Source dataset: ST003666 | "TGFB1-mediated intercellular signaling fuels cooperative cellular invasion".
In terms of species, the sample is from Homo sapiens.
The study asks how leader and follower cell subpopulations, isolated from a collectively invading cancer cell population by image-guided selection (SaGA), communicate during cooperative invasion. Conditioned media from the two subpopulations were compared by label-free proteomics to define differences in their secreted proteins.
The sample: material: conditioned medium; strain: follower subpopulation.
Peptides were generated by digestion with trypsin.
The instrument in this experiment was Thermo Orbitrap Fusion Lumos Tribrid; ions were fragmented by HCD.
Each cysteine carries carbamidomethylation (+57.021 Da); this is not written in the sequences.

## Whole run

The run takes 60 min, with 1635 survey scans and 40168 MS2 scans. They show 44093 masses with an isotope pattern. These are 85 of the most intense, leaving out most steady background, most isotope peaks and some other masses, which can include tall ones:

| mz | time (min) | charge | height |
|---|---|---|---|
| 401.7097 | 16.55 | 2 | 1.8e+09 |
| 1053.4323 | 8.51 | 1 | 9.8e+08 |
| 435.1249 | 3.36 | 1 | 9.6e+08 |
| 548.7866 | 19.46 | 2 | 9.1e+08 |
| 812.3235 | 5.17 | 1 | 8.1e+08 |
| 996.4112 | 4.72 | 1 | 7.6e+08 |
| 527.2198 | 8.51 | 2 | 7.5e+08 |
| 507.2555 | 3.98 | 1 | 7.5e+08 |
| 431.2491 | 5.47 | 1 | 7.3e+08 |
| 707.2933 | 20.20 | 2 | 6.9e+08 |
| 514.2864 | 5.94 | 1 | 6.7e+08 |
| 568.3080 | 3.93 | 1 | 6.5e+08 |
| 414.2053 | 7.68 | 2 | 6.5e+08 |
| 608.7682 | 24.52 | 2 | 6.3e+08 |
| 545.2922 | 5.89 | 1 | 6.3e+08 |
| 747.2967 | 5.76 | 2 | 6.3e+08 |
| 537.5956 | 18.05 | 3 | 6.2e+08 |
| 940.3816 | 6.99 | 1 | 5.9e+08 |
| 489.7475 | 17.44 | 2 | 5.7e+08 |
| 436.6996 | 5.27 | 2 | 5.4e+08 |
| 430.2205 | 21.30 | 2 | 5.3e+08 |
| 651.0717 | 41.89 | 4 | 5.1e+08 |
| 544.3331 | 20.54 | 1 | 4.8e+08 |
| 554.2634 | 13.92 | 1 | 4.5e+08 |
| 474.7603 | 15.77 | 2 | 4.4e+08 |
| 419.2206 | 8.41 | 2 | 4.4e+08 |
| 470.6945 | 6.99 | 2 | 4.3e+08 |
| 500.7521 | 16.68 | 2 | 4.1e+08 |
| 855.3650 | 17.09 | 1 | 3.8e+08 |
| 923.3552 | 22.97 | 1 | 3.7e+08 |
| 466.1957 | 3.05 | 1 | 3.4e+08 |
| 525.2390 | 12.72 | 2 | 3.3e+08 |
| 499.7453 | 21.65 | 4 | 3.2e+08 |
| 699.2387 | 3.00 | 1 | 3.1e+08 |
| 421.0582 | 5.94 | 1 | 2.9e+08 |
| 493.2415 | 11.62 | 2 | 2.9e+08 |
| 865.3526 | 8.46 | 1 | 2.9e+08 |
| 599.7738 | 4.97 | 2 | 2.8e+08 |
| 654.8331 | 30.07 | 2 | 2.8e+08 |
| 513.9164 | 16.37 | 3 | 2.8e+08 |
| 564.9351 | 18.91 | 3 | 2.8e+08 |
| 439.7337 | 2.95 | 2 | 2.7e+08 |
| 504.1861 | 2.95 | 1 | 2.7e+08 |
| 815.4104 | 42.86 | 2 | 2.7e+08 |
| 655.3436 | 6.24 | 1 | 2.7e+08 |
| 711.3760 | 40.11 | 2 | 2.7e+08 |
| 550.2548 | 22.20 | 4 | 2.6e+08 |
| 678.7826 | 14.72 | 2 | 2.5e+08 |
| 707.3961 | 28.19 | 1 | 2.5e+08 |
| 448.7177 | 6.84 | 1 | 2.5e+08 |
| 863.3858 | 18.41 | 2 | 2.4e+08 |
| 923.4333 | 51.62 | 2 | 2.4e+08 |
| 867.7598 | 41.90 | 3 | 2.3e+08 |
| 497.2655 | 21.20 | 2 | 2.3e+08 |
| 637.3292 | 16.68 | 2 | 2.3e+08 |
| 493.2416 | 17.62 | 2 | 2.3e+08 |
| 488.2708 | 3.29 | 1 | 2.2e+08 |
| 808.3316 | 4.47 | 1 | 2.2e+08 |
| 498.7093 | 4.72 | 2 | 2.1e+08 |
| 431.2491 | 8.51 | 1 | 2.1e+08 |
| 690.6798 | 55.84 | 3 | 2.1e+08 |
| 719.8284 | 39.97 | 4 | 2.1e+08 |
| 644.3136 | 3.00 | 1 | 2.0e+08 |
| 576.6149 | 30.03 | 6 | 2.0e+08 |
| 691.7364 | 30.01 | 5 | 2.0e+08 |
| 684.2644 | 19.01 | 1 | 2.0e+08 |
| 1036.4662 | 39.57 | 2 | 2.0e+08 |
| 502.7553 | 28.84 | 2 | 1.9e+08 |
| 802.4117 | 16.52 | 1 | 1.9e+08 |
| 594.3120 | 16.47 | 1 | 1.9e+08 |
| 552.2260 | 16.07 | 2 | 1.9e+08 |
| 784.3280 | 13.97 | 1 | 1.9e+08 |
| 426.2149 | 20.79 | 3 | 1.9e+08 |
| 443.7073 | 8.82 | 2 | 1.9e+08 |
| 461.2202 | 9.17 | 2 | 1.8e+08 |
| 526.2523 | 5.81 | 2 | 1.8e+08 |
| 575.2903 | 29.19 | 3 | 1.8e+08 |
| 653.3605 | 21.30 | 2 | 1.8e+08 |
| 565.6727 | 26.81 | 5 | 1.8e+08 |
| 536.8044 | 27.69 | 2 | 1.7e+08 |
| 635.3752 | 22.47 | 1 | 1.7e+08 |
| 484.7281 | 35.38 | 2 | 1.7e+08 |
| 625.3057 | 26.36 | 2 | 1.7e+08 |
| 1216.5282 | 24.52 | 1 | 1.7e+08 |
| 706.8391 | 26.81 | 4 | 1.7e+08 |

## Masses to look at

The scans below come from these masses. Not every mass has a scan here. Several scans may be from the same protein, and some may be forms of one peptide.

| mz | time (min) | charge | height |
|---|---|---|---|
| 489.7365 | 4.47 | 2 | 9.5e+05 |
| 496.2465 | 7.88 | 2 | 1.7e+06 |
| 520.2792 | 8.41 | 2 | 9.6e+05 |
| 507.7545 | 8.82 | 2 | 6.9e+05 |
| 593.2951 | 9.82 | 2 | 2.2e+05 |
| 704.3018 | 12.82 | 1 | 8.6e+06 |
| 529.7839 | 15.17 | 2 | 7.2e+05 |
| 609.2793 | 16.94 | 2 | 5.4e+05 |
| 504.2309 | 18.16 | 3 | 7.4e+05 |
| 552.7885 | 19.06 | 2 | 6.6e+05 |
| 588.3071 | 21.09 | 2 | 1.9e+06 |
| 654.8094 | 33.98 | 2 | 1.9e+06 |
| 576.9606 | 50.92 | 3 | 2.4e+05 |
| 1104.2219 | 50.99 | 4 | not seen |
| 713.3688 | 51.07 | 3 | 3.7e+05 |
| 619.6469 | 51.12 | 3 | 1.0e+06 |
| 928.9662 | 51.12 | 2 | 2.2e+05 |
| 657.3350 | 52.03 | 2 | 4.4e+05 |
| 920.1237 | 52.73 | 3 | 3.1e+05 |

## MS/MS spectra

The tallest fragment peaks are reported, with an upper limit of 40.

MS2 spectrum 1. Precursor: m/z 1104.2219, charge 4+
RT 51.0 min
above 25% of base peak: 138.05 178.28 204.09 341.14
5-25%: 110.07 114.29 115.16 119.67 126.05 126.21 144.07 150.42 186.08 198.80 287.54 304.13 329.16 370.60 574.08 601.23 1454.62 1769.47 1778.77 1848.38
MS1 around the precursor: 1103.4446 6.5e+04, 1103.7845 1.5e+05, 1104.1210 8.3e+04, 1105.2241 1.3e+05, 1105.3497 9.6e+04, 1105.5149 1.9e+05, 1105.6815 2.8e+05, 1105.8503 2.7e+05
Assignments: nothing assigned
Matches: none found

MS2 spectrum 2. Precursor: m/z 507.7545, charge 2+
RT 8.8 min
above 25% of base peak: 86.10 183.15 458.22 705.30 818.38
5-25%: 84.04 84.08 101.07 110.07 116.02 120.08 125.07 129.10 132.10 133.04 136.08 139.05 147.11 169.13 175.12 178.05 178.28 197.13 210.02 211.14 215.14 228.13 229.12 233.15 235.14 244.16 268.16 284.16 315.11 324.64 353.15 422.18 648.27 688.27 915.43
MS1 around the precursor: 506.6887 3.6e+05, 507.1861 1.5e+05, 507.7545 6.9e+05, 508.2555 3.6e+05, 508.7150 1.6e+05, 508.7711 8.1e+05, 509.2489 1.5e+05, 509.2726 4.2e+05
Assignments: y1 +R (175.12) | y3 +CS (422.18) | y5 +PE (648.27) | y5++ (324.64) | y6 +G (705.30) | y6++ (353.15) | y7 +L (818.38) | y8 +P (915.43) | y8++ (458.22) | b2 +VP (197.13) | y6-NH3 (688.27) | a2 (169.13) | int(PL-CO) (183.15) | int(PL) (211.14) | int(PLG) (268.16) | imm E-H2O (84.04) | imm L/I (86.10) | imm C(cam) (133.04)
Matches:
- VPLGPECSR (99%)
Source protein: Glypican-1 (GPC1, P35052)

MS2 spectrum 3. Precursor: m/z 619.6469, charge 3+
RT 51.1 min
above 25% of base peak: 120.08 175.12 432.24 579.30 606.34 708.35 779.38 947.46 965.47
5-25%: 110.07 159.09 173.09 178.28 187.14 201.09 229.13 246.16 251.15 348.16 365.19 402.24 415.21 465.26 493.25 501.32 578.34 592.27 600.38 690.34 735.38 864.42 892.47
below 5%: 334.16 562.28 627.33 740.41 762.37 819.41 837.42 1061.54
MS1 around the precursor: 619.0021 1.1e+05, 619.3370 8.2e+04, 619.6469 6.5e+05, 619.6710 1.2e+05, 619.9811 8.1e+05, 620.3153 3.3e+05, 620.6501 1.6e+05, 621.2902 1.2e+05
Assignments: y1 +R (175.12) | y2 +A (246.16) | y3 +W (432.24) | y4 +F (579.30) | y5 +E (708.35) | y6 +A (779.38) | y7 +L (892.47) | b5 (493.25) | b6 +L (606.34) | b7 +E (735.38) | b8 +E (864.42) | b9 +T (965.47) | y2-NH3 (229.13) | y3-NH3 (415.21) | y4-NH3 (562.28) | y5-H2O (690.34) | b9-H2O (947.46) | a5 (465.26) | a6 (578.34) | int(AE-CO) (173.09) | int(AE) (201.09) | int(LH) (251.15) | int(FW) (334.16) | int(AEF) (348.16) | int(NLH) (365.19) | imm H (110.07) | imm F (120.08) | imm W (159.09)
Matches:
- GANLHLEETLAEFWAR (99%)
Source protein: Glypican-1 (GPC1, P35052)

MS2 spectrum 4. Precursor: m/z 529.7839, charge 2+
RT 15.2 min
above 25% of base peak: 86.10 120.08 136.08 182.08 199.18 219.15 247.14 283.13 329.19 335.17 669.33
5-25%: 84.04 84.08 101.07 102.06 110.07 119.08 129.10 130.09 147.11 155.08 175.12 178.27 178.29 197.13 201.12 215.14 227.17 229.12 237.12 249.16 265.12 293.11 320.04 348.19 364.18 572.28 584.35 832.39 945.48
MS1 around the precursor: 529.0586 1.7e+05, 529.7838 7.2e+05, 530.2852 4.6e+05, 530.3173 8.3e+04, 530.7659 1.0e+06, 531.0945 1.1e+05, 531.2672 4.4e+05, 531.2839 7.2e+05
Assignments: y1 +R (175.12) | y3 +GP (329.19) | y5 +QD (572.28) | y6 +P (669.33) | y6++ (335.17) | y7 +Y (832.39) | y8 +L (945.48) | b2 +LL (227.17) | a2 (199.18) | int(GP) (155.08) | imm Q-NH3 (84.04) | imm L/I (86.10) | imm Q (101.07) | imm Y (136.08)
Matches:
- LLYPQDGPR (99%)
Source protein: Prosaposin (PSAP, P07602)

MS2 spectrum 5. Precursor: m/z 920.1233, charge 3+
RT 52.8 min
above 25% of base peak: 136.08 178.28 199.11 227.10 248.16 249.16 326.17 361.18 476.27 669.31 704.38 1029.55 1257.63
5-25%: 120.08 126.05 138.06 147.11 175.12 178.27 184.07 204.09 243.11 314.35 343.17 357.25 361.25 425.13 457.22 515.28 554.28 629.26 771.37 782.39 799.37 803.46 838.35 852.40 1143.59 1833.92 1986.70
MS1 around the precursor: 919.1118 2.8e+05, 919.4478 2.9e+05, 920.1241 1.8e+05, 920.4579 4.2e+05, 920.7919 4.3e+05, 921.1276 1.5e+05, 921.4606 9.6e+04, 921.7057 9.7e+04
Assignments: y1 +K (147.11) | y2 +T (248.16) | y3 +I (361.25) | y4 +D (476.27) | y6 +EV (704.38) | y7 +V (803.46) | y9 +PE (1029.55) | y9++ (515.28) | y10 +N (1143.59) | y11 +N (1257.63) | a2 (249.16) | int(PEV) (326.17) | int(PEVMGD) (629.26) | int(PEVEVD) (669.31) | imm Y (136.08)
Matches:
- YLPEVMGDGLANQINNPEVEVDITK (90%)
Source protein: Glypican-1 (GPC1, P35052)

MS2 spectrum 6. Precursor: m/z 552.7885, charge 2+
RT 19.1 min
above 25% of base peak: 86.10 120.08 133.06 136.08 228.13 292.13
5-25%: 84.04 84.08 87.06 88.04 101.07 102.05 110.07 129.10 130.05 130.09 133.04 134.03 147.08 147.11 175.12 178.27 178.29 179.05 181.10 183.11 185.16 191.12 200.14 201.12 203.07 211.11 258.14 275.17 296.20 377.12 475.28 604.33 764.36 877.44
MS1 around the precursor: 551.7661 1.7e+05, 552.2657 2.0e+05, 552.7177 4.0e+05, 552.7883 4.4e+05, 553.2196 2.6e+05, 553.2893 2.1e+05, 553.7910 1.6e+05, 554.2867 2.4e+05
Assignments: y1 +K (147.11) | y2 +Q (275.17) | y4 +SL (475.28) | y5 +E (604.33) | y6 +C (764.36) | y7 +L (877.44) | b2 +LN (228.13) | y1-H2O (129.10) | y1-NH3 (130.09) | y2-NH3 (258.14) | b2-NH3 (211.11) | a2 (200.14) | imm E-H2O (84.04) | imm K-NH3 (84.08) | imm L/I (86.10) | imm N (87.06) | imm Q (101.07) | imm E (102.05) | imm C(cam) (133.04)
Matches:
- LNLCESLQK (99%)
Source protein: Prosaposin (PSAP, P07602)

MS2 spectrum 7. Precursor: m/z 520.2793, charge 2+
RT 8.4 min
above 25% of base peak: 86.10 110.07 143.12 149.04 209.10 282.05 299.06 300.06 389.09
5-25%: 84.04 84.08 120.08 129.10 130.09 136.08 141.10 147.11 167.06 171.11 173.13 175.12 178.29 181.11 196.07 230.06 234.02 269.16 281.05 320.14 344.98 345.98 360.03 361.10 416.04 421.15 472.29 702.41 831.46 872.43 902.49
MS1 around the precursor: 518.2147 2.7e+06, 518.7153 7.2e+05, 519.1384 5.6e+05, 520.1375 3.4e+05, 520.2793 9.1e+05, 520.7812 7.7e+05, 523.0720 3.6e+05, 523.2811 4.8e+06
Assignments: y1 +R (175.12) | y6 (702.41) | y7 +E (831.46) | y8 +A (902.49) | b2 +HA (209.10) | b3-H2O (320.14) | a2 (181.11) | imm E-H2O (84.04) | imm L/I (86.10) | imm H (110.07)
Matches:
- HAELETALR (80%)
Source protein: Glypican-1 (GPC1, P35052), if the peptide is right

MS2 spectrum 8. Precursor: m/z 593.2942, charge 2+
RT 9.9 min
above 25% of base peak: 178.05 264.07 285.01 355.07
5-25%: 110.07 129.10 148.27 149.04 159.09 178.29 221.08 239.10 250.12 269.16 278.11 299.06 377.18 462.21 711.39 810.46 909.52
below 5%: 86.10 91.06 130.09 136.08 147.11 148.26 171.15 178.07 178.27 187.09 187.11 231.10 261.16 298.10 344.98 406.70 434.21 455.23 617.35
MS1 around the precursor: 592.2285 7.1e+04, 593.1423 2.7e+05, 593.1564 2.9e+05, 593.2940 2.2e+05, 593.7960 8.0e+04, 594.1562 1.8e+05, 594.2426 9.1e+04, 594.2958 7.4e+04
Assignments: nothing assigned
Matches: unassigned

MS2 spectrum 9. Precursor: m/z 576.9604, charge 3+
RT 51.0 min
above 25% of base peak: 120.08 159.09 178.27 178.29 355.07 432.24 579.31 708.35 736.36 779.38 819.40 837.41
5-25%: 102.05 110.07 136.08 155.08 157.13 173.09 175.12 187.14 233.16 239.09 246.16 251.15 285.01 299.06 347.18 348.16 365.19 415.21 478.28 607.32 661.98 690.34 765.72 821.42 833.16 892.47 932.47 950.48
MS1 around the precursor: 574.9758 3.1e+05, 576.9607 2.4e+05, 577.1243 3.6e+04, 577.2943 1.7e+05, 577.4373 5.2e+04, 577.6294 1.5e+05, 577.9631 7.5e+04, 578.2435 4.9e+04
Relative to scan 3, the neutral mass is about 128.06 Da lighter. Recurring here: scan 3's y1, y2, y3, y4, y5, y6 and y7. Moved by the same mass: scan 3's b5 to 365.19 (b3 here), b6 to 478.28 (b4 here), b7 to 607.32 (b5 here), b8 to 736.36 (b6 here), b9 to 837.41 (b7 here).
Assignments: y1 +R (175.12) | y2 +A (246.16) | y3 +W (432.24) | y4 +F (579.31) | y5 +E (708.35) | y6 +A (779.38) | y7 +L (892.47) | b3 +NLH (365.19) | b4 +L (478.28) | b5 +E (607.32) | b6 +E (736.36) | b7 +T (837.41) | y3-NH3 (415.21) | y5-H2O (690.34) | b3-H2O (347.18) | b7-H2O (819.40) | int(LH) (251.15) | imm E (102.05) | imm H (110.07) | imm F (120.08) | imm W (159.09)
Matches:
- NLHLEETLAEFWAR (99%)
Source protein: Glypican-1 (GPC1, P35052)

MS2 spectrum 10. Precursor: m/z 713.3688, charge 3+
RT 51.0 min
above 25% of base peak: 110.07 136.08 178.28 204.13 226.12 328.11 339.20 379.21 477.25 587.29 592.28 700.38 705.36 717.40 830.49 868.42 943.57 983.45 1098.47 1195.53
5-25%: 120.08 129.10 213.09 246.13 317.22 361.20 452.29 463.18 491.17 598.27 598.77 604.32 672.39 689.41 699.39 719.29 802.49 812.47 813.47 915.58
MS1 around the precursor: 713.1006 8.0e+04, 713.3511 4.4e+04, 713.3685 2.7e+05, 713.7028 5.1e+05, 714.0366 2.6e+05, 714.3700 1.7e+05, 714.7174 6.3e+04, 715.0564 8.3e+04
Assignments: y2 +GK (204.13) | y3 +L (317.22) | y4 +C (477.25) | y5 +D (592.28) | y6 +L (705.36) | y7 +Y (868.42) | y8 +D (983.45) | y9 +D (1098.47) | y10 +P (1195.53) | y10++ (598.27) | b3 +QLH (379.21) | b5 +PQ (604.32) | b6 +L (717.40) | b7 +L (830.49) | b8 +L (943.57) | y1-H2O (129.10) | b3-H2O (361.20) | b5-NH3 (587.29) | b6-H2O (699.39) | b6-NH3 (700.38) | b7-H2O (812.47) | b7-NH3 (813.47) | a7 (802.49) | a8 (915.58) | int(PD) (213.09) | int(PQ) (226.12) | int(PDD) (328.11) | int(PQL) (339.20) | int(PQLL) (452.29) | int(PDDY) (491.17) | int(PDDYLD) (719.29) | imm H (110.07) | imm Y (136.08) | y10++ 13C (598.77)
Matches:
- QLHPQLLLPDDYLDCLGK (99%)
Source protein: Glypican-1 (GPC1, P35052)

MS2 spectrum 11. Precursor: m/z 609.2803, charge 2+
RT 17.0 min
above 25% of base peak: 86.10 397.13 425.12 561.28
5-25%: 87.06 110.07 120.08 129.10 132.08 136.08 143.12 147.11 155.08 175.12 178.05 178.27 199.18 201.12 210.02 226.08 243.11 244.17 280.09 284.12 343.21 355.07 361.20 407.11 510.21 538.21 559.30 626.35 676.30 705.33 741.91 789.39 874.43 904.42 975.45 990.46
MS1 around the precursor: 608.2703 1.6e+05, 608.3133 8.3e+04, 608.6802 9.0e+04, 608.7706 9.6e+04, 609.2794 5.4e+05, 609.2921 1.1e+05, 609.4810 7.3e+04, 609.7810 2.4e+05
Assignments: y1 +R (175.12) | y2 +W (361.20) | y4 +AE (561.28) | y5 +D (676.30) | y6 +L (789.39) | y7 +D (904.42) | y8 +A (975.45) | b2 +NQ (243.11) | b2-NH3 (226.08) | a1 (87.06) | imm L/I (86.10)
Matches:
- NQADLDAEWR (99%)
Source protein: Glypican-1 (GPC1, P35052)

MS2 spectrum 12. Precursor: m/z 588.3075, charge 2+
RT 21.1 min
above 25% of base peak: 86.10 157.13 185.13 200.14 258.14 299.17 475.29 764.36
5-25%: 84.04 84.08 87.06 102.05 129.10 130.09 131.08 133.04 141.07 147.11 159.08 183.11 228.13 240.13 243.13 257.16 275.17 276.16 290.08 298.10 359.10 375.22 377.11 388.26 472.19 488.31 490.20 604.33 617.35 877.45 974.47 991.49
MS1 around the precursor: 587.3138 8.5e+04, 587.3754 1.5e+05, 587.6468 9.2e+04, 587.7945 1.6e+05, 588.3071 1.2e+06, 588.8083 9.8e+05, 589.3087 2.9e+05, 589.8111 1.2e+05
Compared with scan 6, the neutral mass is about 71.04 Da heavier. Recurring here: scan 6's y1, y2, y4, y5, y6 and y7. Shifted by that mass: scan 6's b2 to 299.17 (b3 here).
Assignments: y1 +K (147.11) | y2 +Q (275.17) | y3 +L (388.26) | y4 +S (475.29) | y5 +E (604.33) | y6 +C (764.36) | y7 +L (877.45) | y8 +N (991.49) | b2 +AL (185.13) | b3 +N (299.17) | y1-H2O (129.10) | y1-NH3 (130.09) | y2-H2O (257.16) | y2-NH3 (258.14) | y8-NH3 (974.47) | a2 (157.13) | int(LN-CO) (200.14) | int(LN) (228.13) | int(CE) (290.08) | int(CES-H2O) (359.10) | int(CES) (377.11) | int(LCES) (490.20) | imm E-H2O (84.04) | imm K-NH3 (84.08) | imm L/I (86.10) | imm N (87.06) | imm E (102.05) | imm C(cam) (133.04)
Matches:
- ALNLCESLQK (99%)
Source protein: Prosaposin (PSAP, P07602)

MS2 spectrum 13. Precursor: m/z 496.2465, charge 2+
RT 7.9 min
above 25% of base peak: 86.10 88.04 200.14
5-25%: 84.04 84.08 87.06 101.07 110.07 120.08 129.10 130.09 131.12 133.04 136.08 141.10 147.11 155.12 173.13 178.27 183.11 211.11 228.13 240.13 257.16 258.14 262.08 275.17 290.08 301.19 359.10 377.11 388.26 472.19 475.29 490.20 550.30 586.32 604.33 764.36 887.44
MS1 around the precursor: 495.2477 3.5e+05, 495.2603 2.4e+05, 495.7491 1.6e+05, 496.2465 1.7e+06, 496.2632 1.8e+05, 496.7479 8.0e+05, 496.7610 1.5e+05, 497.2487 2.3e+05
Compared with scan 6, the neutral mass is about 113.08 Da lighter. The peaks in common include scan 6's y1, y2, y4, y5 and y6.
Assignments: y1 +K (147.11) | y2 +Q (275.17) | y3 +L (388.26) | y4 +S (475.29) | y5 +E (604.33) | y6 +C (764.36) | b2 +NL (228.13) | y1-H2O (129.10) | y1-NH3 (130.09) | y2-H2O (257.16) | y2-NH3 (258.14) | y5-H2O (586.32) | b2-NH3 (211.11) | a1 (87.06) | a2 (200.14) | int(CE-CO) (262.08) | int(CE) (290.08) | int(CES-H2O) (359.10) | int(CES) (377.11) | int(LCES) (490.20) | imm E-H2O (84.04) | imm K-NH3 (84.08) | imm L/I (86.10) | imm Q (101.07) | imm C(cam) (133.04)
Matches:
- NLCESLQK (99%)
Source protein: Prosaposin (PSAP, P07602)

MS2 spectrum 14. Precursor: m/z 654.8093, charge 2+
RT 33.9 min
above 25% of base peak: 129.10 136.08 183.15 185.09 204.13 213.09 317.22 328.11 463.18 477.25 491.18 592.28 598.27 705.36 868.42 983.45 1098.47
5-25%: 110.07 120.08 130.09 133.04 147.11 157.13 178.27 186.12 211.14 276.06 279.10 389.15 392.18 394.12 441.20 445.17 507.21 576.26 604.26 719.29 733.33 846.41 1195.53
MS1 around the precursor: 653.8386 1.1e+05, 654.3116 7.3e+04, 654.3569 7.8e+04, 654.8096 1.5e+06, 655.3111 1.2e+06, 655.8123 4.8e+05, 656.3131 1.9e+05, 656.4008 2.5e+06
Relative to scan 10, this peptide measures about 829.48 Da lighter. Recurring here: scan 10's y4, y5, y6, y7, y8, y9, y10 and y10++.
Assignments: y1 +K (147.11) | y2 +G (204.13) | y3 +L (317.22) | y4 +C (477.25) | y5 +D (592.28) | y6 +L (705.36) | y7 +Y (868.42) | y8 +D (983.45) | y9 +D (1098.47) | y10 +P (1195.53) | y10++ (598.27) | b2 +LP (211.14) | b4 +DD (441.20) | b5 +Y (604.26) | y1-H2O (129.10) | y1-NH3 (130.09) | y2-H2O (186.12) | a2 (183.15) | int(PD-CO) (185.09) | int(PD) (213.09) | int(DC) (276.06) | int(DY) (279.10) | int(PDD) (328.11) | int(LDC) (389.15) | int(DYL) (392.18) | int(DDY) (394.12) | int(PDDY) (491.18) | int(DDYL) (507.21) | int(PDDYLD) (719.29) | imm C(cam) (133.04) | imm Y (136.08)
Matches:
- LPDDYLDCLGK (99%)
Source protein: Glypican-1 (GPC1, P35052)

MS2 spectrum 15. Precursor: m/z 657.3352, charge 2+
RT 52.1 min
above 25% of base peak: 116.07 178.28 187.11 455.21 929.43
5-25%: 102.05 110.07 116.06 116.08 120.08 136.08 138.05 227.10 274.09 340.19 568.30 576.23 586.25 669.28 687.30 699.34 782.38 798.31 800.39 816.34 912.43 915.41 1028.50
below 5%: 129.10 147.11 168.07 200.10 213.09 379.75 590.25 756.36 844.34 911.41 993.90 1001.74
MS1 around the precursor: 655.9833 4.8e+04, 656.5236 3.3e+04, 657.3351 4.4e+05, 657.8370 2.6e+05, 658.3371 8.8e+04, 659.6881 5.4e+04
Assignments: y1 +P (116.07) | y2 +A (187.11) | b3 +IPE (340.19) | b5 +LD (568.30) | b6 +M (699.34) | b7 +T (800.39) | b8 +E (929.43) | b9 +V (1028.50) | b7-H2O (782.38) | b8-H2O (911.41) | int(PE) (227.10) | int(PELD) (455.21) | int(PELDM) (586.25) | int(PELDMT) (687.30) | imm E (102.05)
Matches:
- IPELDMTEVVAP (99%)
Source protein: Prosaposin (PSAP, P07602)

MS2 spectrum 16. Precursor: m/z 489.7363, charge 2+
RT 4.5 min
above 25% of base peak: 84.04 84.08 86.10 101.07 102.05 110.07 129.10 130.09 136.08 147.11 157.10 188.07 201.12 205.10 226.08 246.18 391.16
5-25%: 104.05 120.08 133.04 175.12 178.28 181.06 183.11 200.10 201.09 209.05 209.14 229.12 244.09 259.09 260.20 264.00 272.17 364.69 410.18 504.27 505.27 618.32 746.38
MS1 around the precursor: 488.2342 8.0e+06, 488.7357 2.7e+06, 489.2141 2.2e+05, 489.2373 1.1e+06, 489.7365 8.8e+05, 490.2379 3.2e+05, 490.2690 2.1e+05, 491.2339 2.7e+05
Assignments: y1 +R (175.12) | y5 (618.32) | y6 +Q (746.38) | y6-H2O++ (364.69) | a2 (205.10) | imm E-H2O (84.04) | imm L/I (86.10) | imm Q (101.07) | imm E (102.05) | imm M (104.05)
Matches:
- TMQELNSR (65%)
Source protein: Keratin, type I cytoskeletal 9 (KRT9, P35527) (or a close relative), a common contaminant, if the peptide is right

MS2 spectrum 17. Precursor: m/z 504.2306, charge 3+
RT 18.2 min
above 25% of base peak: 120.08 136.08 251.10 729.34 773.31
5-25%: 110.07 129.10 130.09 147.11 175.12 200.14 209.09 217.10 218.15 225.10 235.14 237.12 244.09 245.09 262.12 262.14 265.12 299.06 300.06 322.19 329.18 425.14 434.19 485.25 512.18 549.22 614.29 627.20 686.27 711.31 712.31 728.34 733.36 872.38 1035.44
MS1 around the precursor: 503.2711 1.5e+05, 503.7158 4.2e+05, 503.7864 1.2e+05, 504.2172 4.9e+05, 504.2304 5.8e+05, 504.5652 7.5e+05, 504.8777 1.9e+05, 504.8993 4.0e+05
Assignments: y1 +K (147.11) | y2 +D (262.14) | y4 +GD (434.19) | y5 +D (549.22) | y6 +H (686.27) | y7 +S (773.31) | y8 +V (872.38) | y9 +Y (1035.44) | b2 +FN (262.12) | y1-H2O (129.10) | y1-NH3 (130.09) | b2-NH3 (245.09) | int(SH) (225.10) | int(TY-CO) (237.12) | int(TY) (265.12) | int(NLT) (329.18) | int(HDGD) (425.14) | imm H (110.07) | imm F (120.08) | imm Y (136.08)
Matches:
- FNLTYVSHDGDDK (99%)
Source protein: Threonine--tRNA ligase 1, cytoplasmic (TARS1, P26639)

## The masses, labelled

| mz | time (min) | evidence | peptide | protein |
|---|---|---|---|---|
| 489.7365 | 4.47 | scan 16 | TMQELNSR (uncertain) | KRT9 (or a close relative), a contaminant, if the peptide is right |
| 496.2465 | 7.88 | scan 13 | NLCESLQK | PSAP |
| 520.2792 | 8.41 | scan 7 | HAELETALR (uncertain) | GPC1, if the peptide is right |
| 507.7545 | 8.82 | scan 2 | VPLGPECSR | GPC1 |
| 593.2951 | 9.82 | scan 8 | unlabelled | - |
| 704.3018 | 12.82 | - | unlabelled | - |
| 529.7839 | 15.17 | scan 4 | LLYPQDGPR | PSAP |
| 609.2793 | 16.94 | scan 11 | NQADLDAEWR | GPC1 |
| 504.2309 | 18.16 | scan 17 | FNLTYVSHDGDDK | TARS1 |
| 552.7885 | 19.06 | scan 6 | LNLCESLQK | PSAP |
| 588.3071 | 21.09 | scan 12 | ALNLCESLQK | PSAP |
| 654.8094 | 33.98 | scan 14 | LPDDYLDCLGK | GPC1 |
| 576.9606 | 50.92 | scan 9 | NLHLEETLAEFWAR | GPC1 |
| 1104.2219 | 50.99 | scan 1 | unlabelled | - |
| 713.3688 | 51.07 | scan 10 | QLHPQLLLPDDYLDCLGK | GPC1 |
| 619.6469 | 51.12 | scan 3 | GANLHLEETLAEFWAR | GPC1 |
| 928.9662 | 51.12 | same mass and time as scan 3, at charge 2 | GANLHLEETLAEFWAR | GPC1 |
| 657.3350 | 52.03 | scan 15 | IPELDMTEVVAP | PSAP |
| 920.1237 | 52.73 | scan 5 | YLPEVMGDGLANQINNPEVEVDITK | GPC1 |

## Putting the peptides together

- Scans 2, 3, 5, 9, 10, 11 and 14: 7 peptides of Glypican-1 (GPC1, P35052). These scans cover residues 154-169, 177-194, 240-248, 282-291 and 424-448 of its 558 residues. Scan 7 may belong here too.
- Scans 4, 6, 12, 13 and 15: 5 peptides of Prosaposin (PSAP, P07602). These scans cover residues 134-143, 159-170 and 178-186 of its 524 residues.